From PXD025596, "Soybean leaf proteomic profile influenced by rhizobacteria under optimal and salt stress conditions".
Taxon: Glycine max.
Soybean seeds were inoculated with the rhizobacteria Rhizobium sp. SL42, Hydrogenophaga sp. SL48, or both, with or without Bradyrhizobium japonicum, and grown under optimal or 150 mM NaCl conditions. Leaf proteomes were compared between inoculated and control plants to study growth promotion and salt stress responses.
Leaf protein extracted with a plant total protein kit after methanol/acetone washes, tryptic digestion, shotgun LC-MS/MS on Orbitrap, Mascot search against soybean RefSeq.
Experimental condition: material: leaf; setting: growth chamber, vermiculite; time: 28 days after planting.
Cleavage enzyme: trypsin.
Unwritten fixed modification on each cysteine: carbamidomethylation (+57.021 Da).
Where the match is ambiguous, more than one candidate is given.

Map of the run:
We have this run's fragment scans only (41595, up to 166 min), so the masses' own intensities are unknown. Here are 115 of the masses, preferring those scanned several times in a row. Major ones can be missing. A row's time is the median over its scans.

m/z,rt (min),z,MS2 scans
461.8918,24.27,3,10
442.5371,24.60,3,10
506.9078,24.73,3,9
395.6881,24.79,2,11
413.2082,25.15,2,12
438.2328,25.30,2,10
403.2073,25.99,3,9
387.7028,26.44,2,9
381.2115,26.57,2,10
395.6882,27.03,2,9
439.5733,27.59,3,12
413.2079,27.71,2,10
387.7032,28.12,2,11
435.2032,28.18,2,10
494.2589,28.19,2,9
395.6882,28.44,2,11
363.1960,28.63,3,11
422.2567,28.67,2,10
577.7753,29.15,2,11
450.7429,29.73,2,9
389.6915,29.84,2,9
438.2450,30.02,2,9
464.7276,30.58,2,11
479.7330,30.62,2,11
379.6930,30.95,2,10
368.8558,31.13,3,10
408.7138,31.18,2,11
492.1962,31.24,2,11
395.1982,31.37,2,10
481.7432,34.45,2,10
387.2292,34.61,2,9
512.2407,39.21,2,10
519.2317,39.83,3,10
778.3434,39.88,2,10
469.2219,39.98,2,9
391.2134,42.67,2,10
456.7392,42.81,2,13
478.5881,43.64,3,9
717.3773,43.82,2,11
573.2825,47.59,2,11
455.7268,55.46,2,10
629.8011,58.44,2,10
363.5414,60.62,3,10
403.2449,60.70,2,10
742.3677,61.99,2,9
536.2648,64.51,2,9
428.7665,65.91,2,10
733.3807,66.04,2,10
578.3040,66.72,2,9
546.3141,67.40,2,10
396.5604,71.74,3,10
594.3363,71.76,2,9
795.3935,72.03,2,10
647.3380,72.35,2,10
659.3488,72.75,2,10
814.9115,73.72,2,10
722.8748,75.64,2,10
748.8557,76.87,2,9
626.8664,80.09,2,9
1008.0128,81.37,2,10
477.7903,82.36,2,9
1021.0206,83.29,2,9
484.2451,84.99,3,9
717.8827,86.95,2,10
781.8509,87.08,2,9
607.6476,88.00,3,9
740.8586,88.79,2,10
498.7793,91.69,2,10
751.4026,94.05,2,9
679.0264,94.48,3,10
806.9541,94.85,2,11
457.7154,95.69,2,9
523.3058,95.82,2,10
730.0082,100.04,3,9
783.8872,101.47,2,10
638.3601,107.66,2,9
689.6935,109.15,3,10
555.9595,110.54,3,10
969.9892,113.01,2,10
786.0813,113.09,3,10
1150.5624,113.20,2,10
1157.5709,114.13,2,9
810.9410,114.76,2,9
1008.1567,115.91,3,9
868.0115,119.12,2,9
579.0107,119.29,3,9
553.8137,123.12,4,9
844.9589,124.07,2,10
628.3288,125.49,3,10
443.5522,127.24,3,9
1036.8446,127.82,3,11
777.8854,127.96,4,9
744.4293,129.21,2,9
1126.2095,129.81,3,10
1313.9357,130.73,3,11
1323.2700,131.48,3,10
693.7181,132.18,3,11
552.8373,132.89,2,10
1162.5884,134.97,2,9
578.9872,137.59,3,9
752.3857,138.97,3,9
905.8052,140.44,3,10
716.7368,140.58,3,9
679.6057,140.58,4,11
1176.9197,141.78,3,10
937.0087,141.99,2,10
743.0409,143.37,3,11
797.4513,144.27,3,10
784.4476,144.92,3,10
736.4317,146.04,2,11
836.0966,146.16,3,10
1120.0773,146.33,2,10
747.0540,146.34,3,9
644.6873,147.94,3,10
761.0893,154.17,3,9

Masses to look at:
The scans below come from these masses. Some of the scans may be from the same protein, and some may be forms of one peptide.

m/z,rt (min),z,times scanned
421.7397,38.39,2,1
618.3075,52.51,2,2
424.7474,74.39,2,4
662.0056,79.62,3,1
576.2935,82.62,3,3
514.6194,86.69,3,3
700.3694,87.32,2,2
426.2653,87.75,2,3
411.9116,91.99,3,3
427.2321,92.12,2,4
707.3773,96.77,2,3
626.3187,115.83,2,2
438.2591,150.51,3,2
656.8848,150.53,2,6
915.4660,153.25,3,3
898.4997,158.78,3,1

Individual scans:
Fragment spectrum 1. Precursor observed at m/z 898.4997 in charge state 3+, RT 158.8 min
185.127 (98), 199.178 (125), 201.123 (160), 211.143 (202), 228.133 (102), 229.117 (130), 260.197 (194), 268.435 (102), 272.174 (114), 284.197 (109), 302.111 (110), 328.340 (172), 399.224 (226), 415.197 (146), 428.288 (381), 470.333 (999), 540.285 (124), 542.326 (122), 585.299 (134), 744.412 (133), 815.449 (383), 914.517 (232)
Marked peaks: {"y(2)": 260.197, "y(4)": 470.333, "y(7)": 815.449, "y(8)": 914.517, "b(3)": 284.197, "b(4)": 399.224, "b(5)": 585.299, "internal LD-CO": 201.123, "internal PI": 211.143, "internal IGG": 228.133, "internal LD": 229.117, "internal DW": 302.111, "internal LDW": 415.197}
Hits: {"GLLDWIIGGLQKEDQLVETDPILK": 0.90}
Protein: a variant or close relative of Thylakoid soluble phosphoprotein TSP9 (LOC100788940, A0A0R0EX21)

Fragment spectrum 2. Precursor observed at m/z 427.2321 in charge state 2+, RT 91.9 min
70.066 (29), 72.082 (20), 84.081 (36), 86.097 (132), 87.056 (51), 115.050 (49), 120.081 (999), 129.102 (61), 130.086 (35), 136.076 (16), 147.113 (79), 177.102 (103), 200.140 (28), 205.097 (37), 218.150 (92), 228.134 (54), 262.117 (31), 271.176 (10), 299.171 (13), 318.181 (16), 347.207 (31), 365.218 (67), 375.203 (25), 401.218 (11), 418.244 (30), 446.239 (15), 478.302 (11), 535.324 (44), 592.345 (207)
Marked peaks: {"y(1)": 147.113, "y(2)": 218.150, "y(3)": 365.218, "y(4)": 478.302, "y(5)": 535.324, "y(6)": 592.345, "b(2)": 115.050, "b(3)": 262.117, "y(1)-H2O": 129.102, "y(1)-NH3": 130.086, "y(2)-H2O": 200.140, "y(3)-H2O": 347.207, "a(2)": 87.056, "internal GF-CO": 177.102, "internal GF": 205.097, "internal GGL": 228.134, "internal GLF": 318.181, "internal FGGL": 375.203, "imm. K-NH3": 84.081, "imm. L/I": 86.097, "imm. F": 120.081}
Hits: {"GGFGGLFAK": 0.99}
Protein: Thylakoid soluble phosphoprotein TSP9 (LOC100788940, A0A0R0EX21)

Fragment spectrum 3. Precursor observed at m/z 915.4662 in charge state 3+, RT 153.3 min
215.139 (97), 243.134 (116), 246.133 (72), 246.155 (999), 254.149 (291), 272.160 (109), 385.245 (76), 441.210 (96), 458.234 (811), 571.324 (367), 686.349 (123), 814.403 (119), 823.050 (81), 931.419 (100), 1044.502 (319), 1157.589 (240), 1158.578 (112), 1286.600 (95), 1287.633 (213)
Marked peaks: {"y(2)": 246.155, "y(4)": 458.234, "y(5)": 571.324, "y(6)": 686.349, "y(7)": 814.403, "y(11)": 1286.600, "b(3)": 272.160, "b(4)": 385.245, "b(9)": 931.419, "b(10)": 1044.502, "b(11)": 1157.589, "y(4)-NH3": 441.210, "b(3)-H2O": 254.149, "internal TI": 215.139, "internal IE": 243.134}
Hits: {"ASLLSESQDILSTIEIETQDIPDAR": 0.90}
Protein: ATP synthase 24 kDa subunit, mitochondrial (LOC100787656, I1KTB0)

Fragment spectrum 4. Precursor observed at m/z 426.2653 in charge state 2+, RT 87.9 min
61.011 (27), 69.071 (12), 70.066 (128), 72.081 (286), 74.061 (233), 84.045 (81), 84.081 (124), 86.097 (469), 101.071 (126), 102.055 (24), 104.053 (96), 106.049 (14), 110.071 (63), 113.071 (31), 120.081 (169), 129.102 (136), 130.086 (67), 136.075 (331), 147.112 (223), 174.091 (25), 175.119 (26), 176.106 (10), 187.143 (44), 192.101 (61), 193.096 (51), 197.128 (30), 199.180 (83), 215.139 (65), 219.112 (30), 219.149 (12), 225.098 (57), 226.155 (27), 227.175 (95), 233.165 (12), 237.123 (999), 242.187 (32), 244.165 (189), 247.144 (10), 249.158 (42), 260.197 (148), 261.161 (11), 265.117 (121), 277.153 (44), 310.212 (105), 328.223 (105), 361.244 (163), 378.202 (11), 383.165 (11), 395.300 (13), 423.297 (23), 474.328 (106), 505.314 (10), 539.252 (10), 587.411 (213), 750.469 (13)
Marked peaks: {"y(1)": 147.112, "y(2)": 260.197, "y(3)": 361.244, "y(4)": 474.328, "y(5)": 587.411, "y(6)": 750.469, "b(2)": 265.117, "b(3)": 378.202, "y(1)-H2O": 129.102, "y(1)-NH3": 130.086, "y(2)-H2O": 242.187, "a(1)": 74.061, "a(2)": 237.123, "internal LT-CO": 187.143, "internal LT-H2O": 197.128, "internal LL-CO": 199.180, "internal LT": 215.139, "internal LL": 227.175, "internal YL-CO": 249.158, "internal YL": 277.153, "internal LLT-H2O": 310.212, "internal LLT": 328.223, "imm. K-NH3": 84.081, "imm. L/I": 86.097, "imm. Y": 136.075}
Hits: {"TYLLTLK": 0.99}
Protein: ATP synthase 24 kDa subunit, mitochondrial (LOC100787656, I1KTB0)

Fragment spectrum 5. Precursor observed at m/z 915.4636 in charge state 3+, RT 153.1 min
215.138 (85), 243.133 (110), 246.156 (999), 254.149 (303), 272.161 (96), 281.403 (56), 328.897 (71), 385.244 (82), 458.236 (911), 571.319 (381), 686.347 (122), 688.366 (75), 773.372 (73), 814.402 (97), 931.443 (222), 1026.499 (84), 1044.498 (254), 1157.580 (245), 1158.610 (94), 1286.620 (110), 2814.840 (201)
The same precursor as scan 3 and at about the same time. Recurring here: scan 3's b(3), b(4), y(2), y(4), y(5), y(6), y(7) and y(11).
Marked peaks: {"y(2)": 246.156, "y(4)": 458.236, "y(5)": 571.319, "y(6)": 686.347, "y(7)": 814.402, "y(9)": 1044.498, "y(10)": 1157.580, "y(11)": 1286.620, "b(3)": 272.161, "b(4)": 385.244, "b(9)": 931.443, "b(3)-H2O": 254.149, "internal TI": 215.138, "internal IE": 243.133}
Hits: {"ASLLSESQDILSTIEIETQDIPDAR": 0.90}
Protein: ATP synthase 24 kDa subunit, mitochondrial (LOC100787656, I1KTB0)

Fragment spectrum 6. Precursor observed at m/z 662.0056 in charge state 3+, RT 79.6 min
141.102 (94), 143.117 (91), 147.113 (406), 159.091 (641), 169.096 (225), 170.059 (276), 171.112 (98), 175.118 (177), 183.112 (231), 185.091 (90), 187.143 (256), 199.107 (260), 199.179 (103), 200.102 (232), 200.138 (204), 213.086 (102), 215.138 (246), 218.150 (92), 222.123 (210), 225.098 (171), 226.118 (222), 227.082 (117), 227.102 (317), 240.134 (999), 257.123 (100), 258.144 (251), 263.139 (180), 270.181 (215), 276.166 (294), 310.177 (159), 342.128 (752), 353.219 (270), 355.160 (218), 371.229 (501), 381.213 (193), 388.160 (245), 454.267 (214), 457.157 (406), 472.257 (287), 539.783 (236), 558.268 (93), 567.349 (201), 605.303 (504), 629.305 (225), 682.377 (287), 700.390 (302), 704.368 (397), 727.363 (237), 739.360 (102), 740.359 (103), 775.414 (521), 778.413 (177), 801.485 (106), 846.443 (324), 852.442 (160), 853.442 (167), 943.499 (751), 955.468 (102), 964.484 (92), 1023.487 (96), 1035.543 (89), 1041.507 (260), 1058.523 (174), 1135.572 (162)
Marked peaks: {"y(1)": 147.113, "y(2)": 218.150, "y(3)": 381.213, "y(5)": 605.303, "y(6)": 704.368, "y(7)": 775.414, "y(8)": 846.443, "y(9)": 943.499, "y(9)++": 472.257, "y(10)": 1058.523, "b(2)": 258.144, "b(3)": 371.229, "b(6)": 700.390, "b(9)": 1041.507, "y(2)-H2O": 200.138, "b(2)-H2O": 240.134, "b(3)-H2O": 353.219, "b(4)-H2O": 454.267, "b(5)-H2O": 567.349, "b(6)-H2O": 682.377, "b(9)-H2O": 1023.487, "internal PA-CO": 141.102, "internal AV-CO": 143.117, "internal PA": 169.096, "internal AV": 171.112, "internal DP-CO": 185.091, "internal IT-CO": 187.143, "internal PE-CO": 199.107, "internal DP": 213.086, "internal IT": 215.138, "internal SH": 225.098, "internal PE": 227.102, "internal DPE": 342.128, "internal DPAA": 355.160, "internal SHY": 388.160, "internal DPED": 457.157}
Hits: {"EKITIDPEDPAAVSHYAK": 0.99}
Protein: ATP synthase 24 kDa subunit, mitochondrial (LOC100787656, I1KTB0)

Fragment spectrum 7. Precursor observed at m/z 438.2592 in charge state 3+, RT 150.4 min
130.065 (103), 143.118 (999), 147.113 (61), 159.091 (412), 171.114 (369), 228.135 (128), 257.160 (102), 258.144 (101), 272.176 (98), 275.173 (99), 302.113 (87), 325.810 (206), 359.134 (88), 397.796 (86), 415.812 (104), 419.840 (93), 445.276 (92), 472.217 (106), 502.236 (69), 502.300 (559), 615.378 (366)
Marked peaks: {"y(1)": 147.113, "y(2)": 275.173, "y(4)": 445.276, "y(5)": 502.300, "y(6)": 615.378, "b(2)": 171.114, "y(2)-H2O": 257.160, "y(2)-NH3": 258.144, "a(2)": 143.118, "internal LGG": 228.135, "internal DW": 302.113, "imm. W": 159.091}
Hits: {"GLLDWILGGLQK": 0.50, "GLLDWIIGGLQK": 0.50}
Protein: Thylakoid soluble phosphoprotein TSP9 (LOC100788940, A0A0R0EX21)

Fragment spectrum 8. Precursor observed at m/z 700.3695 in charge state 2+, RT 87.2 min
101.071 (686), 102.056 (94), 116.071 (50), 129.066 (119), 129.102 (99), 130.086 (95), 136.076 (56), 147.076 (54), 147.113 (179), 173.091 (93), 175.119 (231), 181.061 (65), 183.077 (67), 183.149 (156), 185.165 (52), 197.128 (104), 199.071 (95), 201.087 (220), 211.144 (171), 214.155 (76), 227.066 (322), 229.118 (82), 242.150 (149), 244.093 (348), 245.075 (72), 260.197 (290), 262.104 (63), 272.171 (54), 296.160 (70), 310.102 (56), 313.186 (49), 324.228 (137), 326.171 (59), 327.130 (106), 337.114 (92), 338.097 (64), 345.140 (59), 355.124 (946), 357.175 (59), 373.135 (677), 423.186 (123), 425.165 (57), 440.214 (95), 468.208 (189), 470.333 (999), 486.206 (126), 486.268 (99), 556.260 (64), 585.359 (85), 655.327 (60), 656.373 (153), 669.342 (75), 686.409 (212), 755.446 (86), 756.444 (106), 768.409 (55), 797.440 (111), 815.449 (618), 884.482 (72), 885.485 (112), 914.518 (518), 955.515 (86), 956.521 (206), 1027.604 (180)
Compared with scan 1, this peptide measures about 1293.75 Da lighter. The peaks in common include scan 1's y(2), y(4), y(7) and y(8).
Marked peaks: {"y(1)": 147.113, "y(2)": 260.197, "y(4)": 470.333, "y(5)": 585.359, "y(6)": 686.409, "y(7)": 815.449, "y(8)": 914.518, "y(9)": 1027.604, "b(2)": 245.075, "b(3)": 373.135, "y(1)-H2O": 129.102, "y(1)-NH3": 130.086, "y(7)-H2O": 797.440, "b(2)-H2O": 227.066, "b(3)-H2O": 355.124, "b(4)-H2O": 468.208, "a(1)": 102.056, "a(3)": 345.140, "internal PI-CO": 183.149, "internal PI": 211.144, "internal QL-CO": 214.155, "internal VE": 229.118, "internal QL": 242.150, "internal DQ": 244.093, "internal PIL": 324.228, "internal DPI": 326.171, "internal DQL": 357.175, "imm. Q": 101.071}
Hits: {"EDQLVETDPILK": 0.99}
Protein: a variant or close relative of Thylakoid soluble phosphoprotein TSP9 (LOC100788940, A0A0R0EX21)
Probably mixed in: EALQAEVGLPVDR (2+), giving y(1) 175.119, b(2) 201.087, y(4) 486.268, y(6) 656.373, y(8) 884.482, y(9) 955.515

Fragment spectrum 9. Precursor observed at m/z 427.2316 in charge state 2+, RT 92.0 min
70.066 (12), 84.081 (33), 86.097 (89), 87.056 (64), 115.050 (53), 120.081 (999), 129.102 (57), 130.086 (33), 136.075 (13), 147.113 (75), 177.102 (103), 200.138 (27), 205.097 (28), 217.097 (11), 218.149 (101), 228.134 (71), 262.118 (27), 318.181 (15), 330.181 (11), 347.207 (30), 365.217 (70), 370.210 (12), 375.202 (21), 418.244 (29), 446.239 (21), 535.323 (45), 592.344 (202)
Same precursor as scan 2 and at about the same time. Shared peaks include that scan's b(2), b(3), y(1), y(2), y(3), y(5) and y(6).
Marked peaks: {"y(1)": 147.113, "y(2)": 218.149, "y(3)": 365.217, "y(5)": 535.323, "y(6)": 592.344, "y(7)++": 370.210, "b(2)": 115.050, "b(3)": 262.118, "y(1)-H2O": 129.102, "y(1)-NH3": 130.086, "y(2)-H2O": 200.138, "y(3)-H2O": 347.207, "a(2)": 87.056, "internal GF-CO": 177.102, "internal GF": 205.097, "internal GGL": 228.134, "internal GLF": 318.181, "internal FGGL": 375.202, "imm. K-NH3": 84.081, "imm. L/I": 86.097, "imm. F": 120.081}
Hits: {"GGFGGLFAK": 0.99}
Protein: Thylakoid soluble phosphoprotein TSP9 (LOC100788940, A0A0R0EX21)

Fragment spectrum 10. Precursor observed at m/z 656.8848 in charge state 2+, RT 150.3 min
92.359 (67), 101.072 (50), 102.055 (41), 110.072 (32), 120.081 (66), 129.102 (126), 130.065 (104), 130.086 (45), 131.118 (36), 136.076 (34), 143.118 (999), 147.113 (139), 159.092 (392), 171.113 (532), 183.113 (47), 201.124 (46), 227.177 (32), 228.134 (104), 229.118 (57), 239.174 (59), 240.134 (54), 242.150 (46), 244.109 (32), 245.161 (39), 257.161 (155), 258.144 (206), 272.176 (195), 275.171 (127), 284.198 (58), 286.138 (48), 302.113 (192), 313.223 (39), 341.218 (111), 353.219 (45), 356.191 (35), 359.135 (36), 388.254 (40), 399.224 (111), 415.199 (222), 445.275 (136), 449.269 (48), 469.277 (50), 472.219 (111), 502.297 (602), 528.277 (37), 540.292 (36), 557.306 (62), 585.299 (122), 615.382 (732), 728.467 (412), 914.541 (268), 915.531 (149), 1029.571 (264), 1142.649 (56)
Marked peaks: {"y(1)": 147.113, "y(2)": 275.171, "y(3)": 388.254, "y(4)": 445.275, "y(5)": 502.297, "y(6)": 615.382, "y(7)": 728.467, "y(8)": 914.541, "y(9)": 1029.571, "y(10)": 1142.649, "b(2)": 171.113, "b(3)": 284.198, "b(4)": 399.224, "b(5)": 585.299, "y(1)-H2O": 129.102, "y(1)-NH3": 130.086, "y(2)-H2O": 257.161, "y(2)-NH3": 258.144, "a(2)": 143.118, "a(5)": 557.306, "internal LD-CO": 201.124, "internal LL": 227.177, "internal LGG": 228.134, "internal LD": 229.118, "internal LQ": 242.150, "internal DW": 302.113, "internal ILGG": 341.218, "internal GGLQ": 356.191, "internal LDW": 415.199, "internal LLDW": 528.277, "imm. Q": 101.072, "imm. W": 159.092}
Hits: {"GLLDWILGGLQK": 0.50, "GLLDWIIGGLQK": 0.50}
Protein: Thylakoid soluble phosphoprotein TSP9 (LOC100788940, A0A0R0EX21)

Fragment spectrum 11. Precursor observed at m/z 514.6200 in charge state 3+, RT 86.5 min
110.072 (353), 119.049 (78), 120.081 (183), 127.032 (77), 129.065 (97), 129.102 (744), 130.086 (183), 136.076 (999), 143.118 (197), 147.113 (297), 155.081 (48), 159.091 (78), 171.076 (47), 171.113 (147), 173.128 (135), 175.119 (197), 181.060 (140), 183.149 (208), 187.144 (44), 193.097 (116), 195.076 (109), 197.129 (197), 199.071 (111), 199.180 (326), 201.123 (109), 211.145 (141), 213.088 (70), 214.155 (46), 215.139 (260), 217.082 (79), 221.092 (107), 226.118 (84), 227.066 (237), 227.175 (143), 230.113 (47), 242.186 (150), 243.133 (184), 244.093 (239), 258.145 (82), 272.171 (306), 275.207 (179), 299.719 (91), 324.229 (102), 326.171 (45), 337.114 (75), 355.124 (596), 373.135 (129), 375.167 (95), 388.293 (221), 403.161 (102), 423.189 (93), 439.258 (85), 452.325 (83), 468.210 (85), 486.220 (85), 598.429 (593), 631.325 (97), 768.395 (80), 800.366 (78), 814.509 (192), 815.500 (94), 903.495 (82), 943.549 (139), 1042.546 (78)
Marked peaks: {"y(1)": 147.113, "y(2)": 275.207, "y(3)": 388.293, "y(5)": 598.429, "y(5)++": 299.719, "y(7)": 814.509, "y(8)": 943.549, "b(3)": 373.135, "b(4)": 486.220, "y(1)-H2O": 129.102, "y(1)-NH3": 130.086, "b(2)-H2O": 227.066, "b(3)-H2O": 355.124, "b(4)-H2O": 468.210, "a(2)": 217.082, "internal PIL": 324.229, "internal DPI": 326.171, "internal DPIL": 439.258, "internal PILK": 452.325}
Hits: {"EDQLLETDPILKK": 0.99}
Protein: Thylakoid soluble phosphoprotein TSP9 (LOC100788940, A0A0R0EX21)

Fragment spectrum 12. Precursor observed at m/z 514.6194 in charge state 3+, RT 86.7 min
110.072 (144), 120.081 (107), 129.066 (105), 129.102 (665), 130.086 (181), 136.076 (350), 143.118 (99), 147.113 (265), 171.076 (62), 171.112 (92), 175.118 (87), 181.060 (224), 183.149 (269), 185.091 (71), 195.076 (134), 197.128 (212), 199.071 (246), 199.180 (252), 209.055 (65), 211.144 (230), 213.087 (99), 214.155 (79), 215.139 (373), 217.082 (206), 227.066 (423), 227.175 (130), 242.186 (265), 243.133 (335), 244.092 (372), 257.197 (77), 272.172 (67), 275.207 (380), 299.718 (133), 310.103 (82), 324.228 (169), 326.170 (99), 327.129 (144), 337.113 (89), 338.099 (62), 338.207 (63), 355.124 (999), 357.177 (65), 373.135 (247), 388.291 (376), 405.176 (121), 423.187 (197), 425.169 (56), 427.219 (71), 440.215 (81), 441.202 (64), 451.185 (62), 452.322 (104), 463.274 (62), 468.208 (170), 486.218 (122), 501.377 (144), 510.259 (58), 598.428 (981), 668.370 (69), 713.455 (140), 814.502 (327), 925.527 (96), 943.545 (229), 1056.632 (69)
The same precursor as scan 11 and at about the same time. The peaks in common include that scan's b(4), y(1), y(2), y(3), y(5), y(5)++, y(7) and y(8).
Marked peaks: {"y(1)": 147.113, "y(2)": 275.207, "y(3)": 388.291, "y(4)": 501.377, "y(5)": 598.428, "y(5)++": 299.718, "y(6)": 713.455, "y(7)": 814.502, "y(8)": 943.545, "y(9)": 1056.632, "b(3)": 373.135, "b(4)": 486.218, "y(1)-H2O": 129.102, "y(1)-NH3": 130.086, "y(2)-H2O": 257.197, "y(8)-H2O": 925.527, "y(8)-H2O++": 463.274, "b(2)-H2O": 227.066, "b(3)-H2O": 355.124, "b(4)-H2O": 468.208, "a(2)": 217.082, "internal PI-CO": 183.149, "internal DP-CO": 185.091, "internal LL-CO": 199.180, "internal PI": 211.144, "internal DP": 213.087, "internal LE-CO": 215.139, "internal LL": 227.175, "internal LK": 242.186, "internal LE": 243.133, "internal DQ": 244.092, "internal PIL": 324.228, "internal DPI": 326.170, "internal DQL": 357.177, "internal TDPI": 427.219, "internal PILK": 452.322}
Hits: {"EDQLLETDPILKK": 0.99}
Protein: Thylakoid soluble phosphoprotein TSP9 (LOC100788940, A0A0R0EX21)

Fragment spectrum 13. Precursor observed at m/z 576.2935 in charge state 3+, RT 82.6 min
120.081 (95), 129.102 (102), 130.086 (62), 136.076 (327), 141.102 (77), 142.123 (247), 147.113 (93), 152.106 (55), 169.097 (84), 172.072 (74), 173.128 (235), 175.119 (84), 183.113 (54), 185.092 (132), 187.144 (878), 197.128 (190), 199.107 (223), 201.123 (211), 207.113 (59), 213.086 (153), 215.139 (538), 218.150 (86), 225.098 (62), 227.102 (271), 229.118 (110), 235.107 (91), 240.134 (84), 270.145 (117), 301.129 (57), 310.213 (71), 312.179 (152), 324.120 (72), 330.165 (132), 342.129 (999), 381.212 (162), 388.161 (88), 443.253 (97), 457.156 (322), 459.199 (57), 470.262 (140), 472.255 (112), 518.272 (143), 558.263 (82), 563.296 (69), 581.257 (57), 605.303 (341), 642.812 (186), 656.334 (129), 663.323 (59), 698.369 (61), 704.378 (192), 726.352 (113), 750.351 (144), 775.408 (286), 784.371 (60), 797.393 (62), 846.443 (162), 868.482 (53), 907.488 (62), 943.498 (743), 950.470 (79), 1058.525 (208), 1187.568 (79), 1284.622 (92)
Compared with scan 6, this peptide measures about 257.14 Da lighter. The peaks in common include that scan's y(3), y(5), y(6), y(7), y(8), y(9), y(9)++ and y(10). Shifted by that mass: scan 6's b(6) to 443.253 (b(4) here), b(9) to 784.371 (b(7) here).
Marked peaks: {"y(1)": 147.113, "y(2)": 218.150, "y(3)": 381.212, "y(4)": 518.272, "y(5)": 605.303, "y(6)": 704.378, "y(7)": 775.408, "y(8)": 846.443, "y(9)": 943.498, "y(9)++": 472.255, "y(10)": 1058.525, "y(11)": 1187.568, "y(12)": 1284.622, "y(12)++": 642.812, "b(2)": 215.139, "b(4)": 443.253, "b(7)": 784.371, "y(1)-H2O": 129.102, "y(1)-NH3": 130.086, "y(2)-NH3": 201.123, "b(2)-H2O": 197.128, "b(3)-H2O": 310.213, "a(2)": 187.144, "internal PA-CO": 141.102, "internal PA": 169.097, "internal DP-CO": 185.092, "internal PE-CO": 199.107, "internal YA-CO": 207.113, "internal DP": 213.086, "internal SH": 225.098, "internal PE": 227.102, "internal ID": 229.118, "internal YA": 235.107, "internal PAA": 240.134, "internal HY": 301.129, "internal DPE-H2O": 324.120, "internal TID": 330.165, "internal DPE": 342.129, "internal SHY": 388.161, "internal DPED": 457.156, "internal SHYA": 459.199, "internal PAAVSH": 563.296, "internal PEDPAA": 581.257, "imm. Y": 136.076}
Hits: {"ITIDPEDPAAVSHYAK": 0.99}
Protein: ATP synthase 24 kDa subunit, mitochondrial (LOC100787656, I1KTB0)

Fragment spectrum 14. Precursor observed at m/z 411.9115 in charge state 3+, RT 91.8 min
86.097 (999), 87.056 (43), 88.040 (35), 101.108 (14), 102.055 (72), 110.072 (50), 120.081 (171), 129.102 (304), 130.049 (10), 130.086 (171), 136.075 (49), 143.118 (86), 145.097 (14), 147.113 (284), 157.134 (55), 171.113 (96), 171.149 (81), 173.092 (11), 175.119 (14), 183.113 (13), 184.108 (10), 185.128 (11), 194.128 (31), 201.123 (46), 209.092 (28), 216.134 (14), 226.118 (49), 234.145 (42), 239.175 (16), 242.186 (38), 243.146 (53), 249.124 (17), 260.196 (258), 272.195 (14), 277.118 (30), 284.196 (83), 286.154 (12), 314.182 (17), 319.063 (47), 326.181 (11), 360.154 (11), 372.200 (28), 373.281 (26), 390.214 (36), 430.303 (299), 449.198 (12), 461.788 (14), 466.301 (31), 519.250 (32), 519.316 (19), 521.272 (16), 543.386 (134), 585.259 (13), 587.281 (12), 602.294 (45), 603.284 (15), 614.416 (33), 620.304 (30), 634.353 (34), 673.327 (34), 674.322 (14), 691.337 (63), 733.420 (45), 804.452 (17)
Marked peaks: {"y(1)": 147.113, "y(2)": 260.196, "y(3)": 373.281, "y(4)": 430.303, "y(5)": 543.386, "y(5)++": 272.195, "y(6)": 614.416, "b(2)": 243.146, "b(3)": 390.214, "b(4)": 519.250, "b(5)": 620.304, "b(6)": 691.337, "y(1)-H2O": 129.102, "y(1)-NH3": 130.086, "y(2)-H2O": 242.186, "b(2)-NH3": 226.118, "b(3)-H2O": 372.200, "b(5)-H2O": 602.294, "b(6)-H2O": 673.327, "a(1)": 87.056, "internal IG-CO": 143.118, "internal TA-CO": 145.097, "internal AI-CO": 157.134, "internal IG": 171.113, "internal TA": 173.092, "internal AI": 185.128, "internal FE-CO": 249.124, "internal FE": 277.118, "internal IGI": 284.196, "imm. L/I": 86.097, "imm. K": 101.108, "imm. E": 102.055, "imm. F": 120.081}
Hits: {"NKFETAIGILK": 0.99}
Protein: ATP synthase 24 kDa subunit, mitochondrial (LOC100787656, I1KTB0)

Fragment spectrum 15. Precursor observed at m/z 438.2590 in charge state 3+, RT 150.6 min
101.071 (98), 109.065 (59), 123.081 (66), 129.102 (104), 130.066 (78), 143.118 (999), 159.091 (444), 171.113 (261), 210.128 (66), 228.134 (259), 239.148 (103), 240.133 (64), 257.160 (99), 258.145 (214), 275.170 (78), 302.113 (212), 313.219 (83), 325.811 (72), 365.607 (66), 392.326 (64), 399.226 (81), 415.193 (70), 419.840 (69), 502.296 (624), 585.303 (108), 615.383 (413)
Marked peaks: {"y(2)": 275.170, "y(5)": 502.296, "y(6)": 615.383, "b(2)": 171.113, "b(4)": 399.226, "b(5)": 585.303, "y(1)-H2O": 129.102, "y(2)-H2O": 257.160, "y(2)-NH3": 258.145, "a(2)": 143.118, "internal LGG": 228.134, "internal DW": 302.113, "imm. Q": 101.071, "imm. W": 159.091}
Hits: {"GLLDWILGGLQK": 0.50, "GLLDWIIGGLQK": 0.50}
Protein: Thylakoid soluble phosphoprotein TSP9 (LOC100788940, A0A0R0EX21)

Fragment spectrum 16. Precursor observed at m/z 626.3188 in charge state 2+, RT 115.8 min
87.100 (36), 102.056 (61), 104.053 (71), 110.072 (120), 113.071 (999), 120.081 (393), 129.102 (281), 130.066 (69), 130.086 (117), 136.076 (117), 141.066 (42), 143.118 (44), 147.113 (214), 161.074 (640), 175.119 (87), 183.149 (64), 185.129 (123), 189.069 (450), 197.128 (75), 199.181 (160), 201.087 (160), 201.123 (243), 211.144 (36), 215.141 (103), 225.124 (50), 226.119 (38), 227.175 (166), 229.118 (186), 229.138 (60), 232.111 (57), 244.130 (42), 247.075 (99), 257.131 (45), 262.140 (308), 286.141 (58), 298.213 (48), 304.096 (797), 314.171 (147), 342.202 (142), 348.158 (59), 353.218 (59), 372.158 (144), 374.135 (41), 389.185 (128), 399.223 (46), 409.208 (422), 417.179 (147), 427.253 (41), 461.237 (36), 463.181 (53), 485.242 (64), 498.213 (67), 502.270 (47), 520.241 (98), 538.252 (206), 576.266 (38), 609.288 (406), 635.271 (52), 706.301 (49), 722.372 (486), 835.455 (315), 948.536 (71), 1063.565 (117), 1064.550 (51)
Marked peaks: {"y(1)": 147.113, "y(2)": 262.140, "y(3)": 409.208, "y(4)": 538.252, "y(5)": 609.288, "y(6)": 722.372, "y(7)": 835.455, "y(8)": 948.536, "y(9)": 1063.565, "b(2)": 189.069, "b(3)": 304.096, "b(4)": 417.179, "y(1)-H2O": 129.102, "y(1)-NH3": 130.086, "y(2)-H2O": 244.130, "y(4)-H2O": 520.241, "a(2)": 161.074, "a(4)": 389.185, "internal LA": 185.129, "internal LL-CO": 199.181, "internal AE": 201.087, "internal DL-CO": 201.123, "internal LL": 227.175, "internal DL": 229.118, "internal MD": 247.075, "internal LLA": 298.213, "internal LAE": 314.171, "internal DLL": 342.202, "internal AEF": 348.158, "internal LLAE": 427.253, "internal LAEF": 461.237, "internal AEFD": 463.181, "imm. E": 102.056, "imm. M": 104.053, "imm. F": 120.081}
Hits: {"GMDLLLAEFDK": 0.99}
Protein: ATP synthase 24 kDa subunit, mitochondrial (LOC100787656, I1KTB0)

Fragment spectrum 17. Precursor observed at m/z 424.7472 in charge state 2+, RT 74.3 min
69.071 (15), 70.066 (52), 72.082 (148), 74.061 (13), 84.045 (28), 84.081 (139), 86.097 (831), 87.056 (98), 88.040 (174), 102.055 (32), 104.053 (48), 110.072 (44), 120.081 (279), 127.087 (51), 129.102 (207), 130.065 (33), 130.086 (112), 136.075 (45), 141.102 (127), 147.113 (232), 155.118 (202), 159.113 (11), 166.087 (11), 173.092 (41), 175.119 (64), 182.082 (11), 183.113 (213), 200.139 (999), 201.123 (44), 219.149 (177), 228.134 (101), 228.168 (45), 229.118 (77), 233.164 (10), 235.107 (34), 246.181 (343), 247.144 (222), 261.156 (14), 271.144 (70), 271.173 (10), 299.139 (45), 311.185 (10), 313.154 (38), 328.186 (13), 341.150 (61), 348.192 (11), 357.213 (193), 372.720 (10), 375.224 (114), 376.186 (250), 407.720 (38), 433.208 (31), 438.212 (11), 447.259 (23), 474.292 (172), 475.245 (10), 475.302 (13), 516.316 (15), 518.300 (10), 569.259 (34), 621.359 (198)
Marked peaks: {"y(1)": 147.113, "y(2)": 246.181, "y(3)": 375.224, "y(4)": 474.292, "y(5)": 621.359, "y(5)++": 311.185, "b(2)": 228.134, "y(1)-H2O": 129.102, "y(1)-NH3": 130.086, "y(2)-H2O": 228.168, "y(3)-H2O": 357.213, "a(1)": 87.056, "a(2)": 200.139, "internal VE-CO": 201.123, "internal FV-CO": 219.149, "internal VE": 229.118, "internal FV": 247.144, "internal VEV": 328.186, "internal FVE": 376.186, "imm. V": 72.082, "imm. E-H2O": 84.045, "imm. K-NH3": 84.081, "imm. L/I": 86.097, "imm. E": 102.055, "imm. F": 120.081}
Hits: {"NIFVEVK": 0.98}
Protein: ATP synthase 24 kDa subunit, mitochondrial (LOC100787656, I1KTB0)

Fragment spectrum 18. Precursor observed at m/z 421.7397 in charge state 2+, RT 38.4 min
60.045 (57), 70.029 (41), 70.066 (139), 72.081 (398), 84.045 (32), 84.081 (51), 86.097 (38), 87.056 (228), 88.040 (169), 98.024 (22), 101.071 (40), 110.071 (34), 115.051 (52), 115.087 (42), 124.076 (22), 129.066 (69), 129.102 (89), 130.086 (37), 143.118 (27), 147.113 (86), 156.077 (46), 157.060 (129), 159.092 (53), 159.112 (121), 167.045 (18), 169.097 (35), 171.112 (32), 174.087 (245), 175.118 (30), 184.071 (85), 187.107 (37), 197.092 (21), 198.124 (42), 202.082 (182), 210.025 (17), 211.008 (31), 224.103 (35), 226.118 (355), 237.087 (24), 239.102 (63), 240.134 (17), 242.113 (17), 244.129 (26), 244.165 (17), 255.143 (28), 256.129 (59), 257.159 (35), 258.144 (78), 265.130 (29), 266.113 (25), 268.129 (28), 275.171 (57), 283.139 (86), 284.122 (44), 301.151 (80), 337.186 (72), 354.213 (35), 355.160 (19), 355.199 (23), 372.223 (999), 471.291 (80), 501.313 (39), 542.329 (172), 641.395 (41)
Marked peaks: {"y(1)": 147.113, "y(2)": 275.171, "y(3)": 372.223, "y(4)": 471.291, "y(5)": 542.329, "y(6)": 641.395, "b(2)": 202.082, "b(3)": 301.151, "y(1)-H2O": 129.102, "y(1)-NH3": 130.086, "y(2)-H2O": 257.159, "y(2)-NH3": 258.144, "y(3)-H2O": 354.213, "y(3)-NH3": 355.199, "b(2)-H2O": 184.071, "b(3)-H2O": 283.139, "b(3)-NH3": 284.122, "b(4)-NH3": 355.160, "a(1)": 87.056, "a(2)": 174.087, "internal VA-CO": 143.118, "internal SV-CO": 159.112, "internal SV-H2O": 169.097, "internal VA": 171.112, "internal SV": 187.107, "internal PQ-CO": 198.124, "internal PQ": 226.118, "imm. S": 60.045, "imm. P": 70.066, "imm. V": 72.081, "imm. Q-NH3": 84.045, "imm. K-NH3": 84.081, "imm. Q": 101.071}
Hits: {"NSVAVPQK": 0.99}
Protein: Thylakoid soluble phosphoprotein TSP9 (LOC100788940, A0A0R0EX21)

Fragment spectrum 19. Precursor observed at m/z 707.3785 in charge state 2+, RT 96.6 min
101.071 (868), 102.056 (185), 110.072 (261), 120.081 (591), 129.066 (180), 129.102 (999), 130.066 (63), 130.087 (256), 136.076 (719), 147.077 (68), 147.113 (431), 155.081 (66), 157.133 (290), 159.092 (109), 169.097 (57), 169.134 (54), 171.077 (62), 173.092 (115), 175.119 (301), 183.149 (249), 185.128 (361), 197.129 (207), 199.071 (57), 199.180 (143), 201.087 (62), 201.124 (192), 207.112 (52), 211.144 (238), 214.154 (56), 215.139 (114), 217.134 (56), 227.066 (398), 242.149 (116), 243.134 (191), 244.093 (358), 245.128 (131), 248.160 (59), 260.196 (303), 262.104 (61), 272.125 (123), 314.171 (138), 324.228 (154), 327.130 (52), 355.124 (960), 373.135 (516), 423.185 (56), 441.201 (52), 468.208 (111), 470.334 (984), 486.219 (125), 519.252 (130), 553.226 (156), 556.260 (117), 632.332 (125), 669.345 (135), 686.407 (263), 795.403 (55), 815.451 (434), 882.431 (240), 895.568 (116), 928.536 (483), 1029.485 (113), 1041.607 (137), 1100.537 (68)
Compared with scan 12, the neutral mass is about 128.09 Da lighter. Recurring here: scan 12's b(3), b(4) and y(1). Shifted by that mass: scan 12's y(3) to 260.196 (y(2) here), y(5) to 470.334 (y(4) here), y(7) to 686.407 (y(6) here), y(8) to 815.451 (y(7) here), y(9) to 928.536 (y(8) here).
Marked peaks: {"y(1)": 147.113, "y(2)": 260.196, "y(4)": 470.334, "y(6)": 686.407, "y(7)": 815.451, "y(8)": 928.536, "b(3)": 373.135, "b(4)": 486.219, "y(1)-H2O": 129.102, "y(1)-NH3": 130.087, "b(2)-H2O": 227.066, "b(3)-H2O": 355.124, "b(4)-H2O": 468.208, "a(1)": 102.056, "internal PIL": 324.228, "imm. Q": 101.071}
Hits: {"EDQLLETDPILK": 0.99}
Protein: Thylakoid soluble phosphoprotein TSP9 (LOC100788940, A0A0R0EX21)
Probably mixed in: LAEAFSYLETNR (2+), giving y(1) 175.119, b(2) 185.128, b(3) 314.171, y(4) 519.252, y(5) 632.332, y(6) 795.403, y(7) 882.431, y(9) 1100.537

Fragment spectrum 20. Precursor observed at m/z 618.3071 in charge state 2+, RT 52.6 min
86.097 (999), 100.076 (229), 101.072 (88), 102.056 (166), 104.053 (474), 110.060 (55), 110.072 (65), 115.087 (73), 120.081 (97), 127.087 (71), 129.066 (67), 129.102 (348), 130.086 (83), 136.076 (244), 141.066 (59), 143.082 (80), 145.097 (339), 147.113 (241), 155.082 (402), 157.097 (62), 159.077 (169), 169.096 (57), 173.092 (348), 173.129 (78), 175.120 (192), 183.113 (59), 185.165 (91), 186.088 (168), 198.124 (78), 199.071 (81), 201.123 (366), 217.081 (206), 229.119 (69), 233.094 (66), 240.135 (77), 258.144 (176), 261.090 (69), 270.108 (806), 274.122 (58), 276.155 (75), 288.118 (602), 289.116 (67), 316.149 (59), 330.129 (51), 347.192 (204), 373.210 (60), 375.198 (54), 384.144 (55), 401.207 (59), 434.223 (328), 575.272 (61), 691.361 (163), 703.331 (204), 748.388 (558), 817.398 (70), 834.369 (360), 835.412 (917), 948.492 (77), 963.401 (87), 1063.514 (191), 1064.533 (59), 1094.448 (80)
Marked peaks: {"y(1)": 147.113, "y(2)": 276.155, "y(3)": 347.192, "y(4)": 434.223, "y(7)": 691.361, "y(8)": 748.388, "y(9)": 835.412, "y(10)": 948.492, "y(11)": 1063.514, "b(2)": 173.092, "b(3)": 288.118, "b(4)": 401.207, "y(1)-H2O": 129.102, "y(1)-NH3": 130.086, "y(2)-H2O": 258.144, "y(9)-H2O": 817.398, "b(2)-H2O": 155.082, "b(3)-H2O": 270.108, "a(2)": 145.097, "a(4)": 373.210, "internal SA-H2O": 141.066, "internal SA": 159.077, "internal LS-CO": 173.129, "internal LS-H2O": 183.113, "internal TD-H2O": 199.071, "internal LS": 201.123, "internal TD": 217.081, "internal DL": 229.119, "internal SGGS": 289.116, "internal DLS": 316.149, "imm. L/I": 86.097, "imm. E": 102.056}
Hits: {"ATDLSGGSISAEK": 0.99}
Protein: Methyltransferase (SMT2-2, I1K7G0)

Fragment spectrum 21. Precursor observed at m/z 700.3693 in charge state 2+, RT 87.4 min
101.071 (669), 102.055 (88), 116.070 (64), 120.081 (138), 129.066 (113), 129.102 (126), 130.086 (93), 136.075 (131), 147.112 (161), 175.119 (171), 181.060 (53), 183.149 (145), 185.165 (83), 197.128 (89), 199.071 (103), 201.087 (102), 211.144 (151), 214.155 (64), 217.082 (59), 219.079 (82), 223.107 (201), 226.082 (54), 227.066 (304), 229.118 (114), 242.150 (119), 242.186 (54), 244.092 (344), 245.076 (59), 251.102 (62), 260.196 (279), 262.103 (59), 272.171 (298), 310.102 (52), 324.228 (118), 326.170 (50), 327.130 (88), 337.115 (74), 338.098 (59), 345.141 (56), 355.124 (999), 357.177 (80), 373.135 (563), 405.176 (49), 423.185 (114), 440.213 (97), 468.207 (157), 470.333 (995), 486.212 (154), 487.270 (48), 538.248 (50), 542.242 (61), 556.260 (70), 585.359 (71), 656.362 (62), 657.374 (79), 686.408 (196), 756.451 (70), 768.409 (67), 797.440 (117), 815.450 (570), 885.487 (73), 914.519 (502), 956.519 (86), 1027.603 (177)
The same precursor as scan 8 and at about the same time. The peaks in common include scan 8's y(1), y(2), y(4), y(5), y(6), y(7), y(8) and y(9).
Marked peaks: {"y(1)": 147.112, "y(2)": 260.196, "y(4)": 470.333, "y(5)": 585.359, "y(6)": 686.408, "y(7)": 815.450, "y(8)": 914.519, "y(9)": 1027.603, "b(2)": 245.076, "b(3)": 373.135, "y(1)-H2O": 129.102, "y(1)-NH3": 130.086, "y(2)-H2O": 242.186, "y(7)-H2O": 797.440, "b(2)-H2O": 227.066, "b(3)-H2O": 355.124, "b(4)-H2O": 468.207, "a(1)": 102.055, "a(2)": 217.082, "a(3)": 345.141, "internal PI-CO": 183.149, "internal PI": 211.144, "internal QL-CO": 214.155, "internal VE": 229.118, "internal QL": 242.150, "internal DQ": 244.092, "internal PIL": 324.228, "internal DPI": 326.170, "internal DQL": 357.177, "imm. Q": 101.071}
Hits: {"EDQLVETDPILK": 0.99}
Protein: a variant or close relative of Thylakoid soluble phosphoprotein TSP9 (LOC100788940, A0A0R0EX21)

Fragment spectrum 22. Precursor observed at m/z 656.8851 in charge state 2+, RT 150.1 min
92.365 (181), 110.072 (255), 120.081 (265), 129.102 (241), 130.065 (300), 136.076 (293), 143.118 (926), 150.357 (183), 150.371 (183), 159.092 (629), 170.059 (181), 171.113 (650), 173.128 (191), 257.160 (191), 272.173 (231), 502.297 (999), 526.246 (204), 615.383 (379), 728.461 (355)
Marked peaks: {"y(5)": 502.297, "y(6)": 615.383, "y(7)": 728.461, "b(2)": 171.113, "y(1)-H2O": 129.102, "y(2)-H2O": 257.160, "a(2)": 143.118, "imm. W": 159.092}
Hits: {"GLLDWILGGLQK": 0.45, "GLLDWIIGGLQK": 0.45}
Protein: Thylakoid soluble phosphoprotein TSP9 (LOC100788940, A0A0R0EX21)

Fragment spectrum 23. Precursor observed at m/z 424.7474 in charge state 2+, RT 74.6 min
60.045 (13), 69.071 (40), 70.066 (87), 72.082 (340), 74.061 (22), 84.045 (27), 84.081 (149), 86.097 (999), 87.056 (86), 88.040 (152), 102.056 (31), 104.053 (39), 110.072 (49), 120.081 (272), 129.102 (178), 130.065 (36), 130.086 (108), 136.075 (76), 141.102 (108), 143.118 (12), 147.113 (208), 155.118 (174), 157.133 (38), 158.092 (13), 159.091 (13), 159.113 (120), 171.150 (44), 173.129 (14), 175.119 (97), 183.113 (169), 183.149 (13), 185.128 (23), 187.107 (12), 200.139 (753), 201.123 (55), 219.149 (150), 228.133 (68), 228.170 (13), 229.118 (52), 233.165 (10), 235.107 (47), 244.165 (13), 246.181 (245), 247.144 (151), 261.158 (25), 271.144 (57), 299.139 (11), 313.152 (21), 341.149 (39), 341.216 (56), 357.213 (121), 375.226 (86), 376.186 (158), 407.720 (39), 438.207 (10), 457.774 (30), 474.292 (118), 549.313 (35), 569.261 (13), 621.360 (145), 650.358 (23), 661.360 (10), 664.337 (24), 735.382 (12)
The same precursor as scan 17 and at about the same time. The peaks in common include that scan's b(2), y(1), y(2), y(3), y(4) and y(5).
Marked peaks: {"y(1)": 147.113, "y(2)": 246.181, "y(3)": 375.226, "y(4)": 474.292, "y(5)": 621.360, "b(2)": 228.133, "y(1)-H2O": 129.102, "y(1)-NH3": 130.086, "y(2)-H2O": 228.170, "y(3)-H2O": 357.213, "a(1)": 87.056, "a(2)": 200.139, "internal VE-CO": 201.123, "internal FV-CO": 219.149, "internal VE": 229.118, "internal IF-CO": 233.165, "internal FV": 247.144, "internal IF": 261.158, "internal FVE": 376.186, "imm. V": 72.082, "imm. E-H2O": 84.045, "imm. K-NH3": 84.081, "imm. L/I": 86.097, "imm. E": 102.056, "imm. F": 120.081}
Hits: {"NIFVEVK": 0.99}
Protein: ATP synthase 24 kDa subunit, mitochondrial (LOC100787656, I1KTB0)

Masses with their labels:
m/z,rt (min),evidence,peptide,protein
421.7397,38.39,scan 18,NSVAVPQK,Thylakoid soluble phosphoprotein TSP9 (A0A0R0EX21)
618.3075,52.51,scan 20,ATDLSGGSISAEK,SMT2-2
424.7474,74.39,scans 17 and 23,NIFVEVK,"ATP synthase 24 kDa subunit, mitochondrial (I1KTB0)"
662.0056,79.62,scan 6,EKITIDPEDPAAVSHYAK,"ATP synthase 24 kDa subunit, mitochondrial (I1KTB0)"
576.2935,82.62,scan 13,ITIDPEDPAAVSHYAK,"ATP synthase 24 kDa subunit, mitochondrial (I1KTB0)"
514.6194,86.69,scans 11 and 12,EDQLLETDPILKK,Thylakoid soluble phosphoprotein TSP9 (A0A0R0EX21)
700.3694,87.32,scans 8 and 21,EDQLVETDPILK,a variant or close relative of Thylakoid soluble phosphoprotein TSP9 (A0A0R0EX21)
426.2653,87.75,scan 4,TYLLTLK,"ATP synthase 24 kDa subunit, mitochondrial (I1KTB0)"
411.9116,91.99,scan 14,NKFETAIGILK,"ATP synthase 24 kDa subunit, mitochondrial (I1KTB0)"
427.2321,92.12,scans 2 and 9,GGFGGLFAK,Thylakoid soluble phosphoprotein TSP9 (A0A0R0EX21)
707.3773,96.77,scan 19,EDQLLETDPILK,Thylakoid soluble phosphoprotein TSP9 (A0A0R0EX21)
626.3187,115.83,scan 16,GMDLLLAEFDK,"ATP synthase 24 kDa subunit, mitochondrial (I1KTB0)"
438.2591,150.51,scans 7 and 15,GLLDWILGGLQK (I or L uncertain),Thylakoid soluble phosphoprotein TSP9 (A0A0R0EX21)
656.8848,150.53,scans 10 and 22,GLLDWILGGLQK (I or L uncertain),Thylakoid soluble phosphoprotein TSP9 (A0A0R0EX21)
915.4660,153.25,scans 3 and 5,ASLLSESQDILSTIEIETQDIPDAR,"ATP synthase 24 kDa subunit, mitochondrial (I1KTB0)"
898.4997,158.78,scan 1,GLLDWIIGGLQKEDQLVETDPILK,a variant or close relative of Thylakoid soluble phosphoprotein TSP9 (A0A0R0EX21)

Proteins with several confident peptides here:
- Scans 1, 2, 7, 8, 9, 10, 11, 12, 15, 18, 19, 21 and 22: 7 peptides of Thylakoid soluble phosphoprotein TSP9 (LOC100788940, A0A0R0EX21) or of its close relatives.
- Scans 3, 4, 5, 6, 13, 14, 16, 17 and 23: 7 peptides of ATP synthase 24 kDa subunit, mitochondrial (LOC100787656, I1KTB0). These scans cover residues 49-66, 68-85, 94-125 and 165-175 of its 241 residues.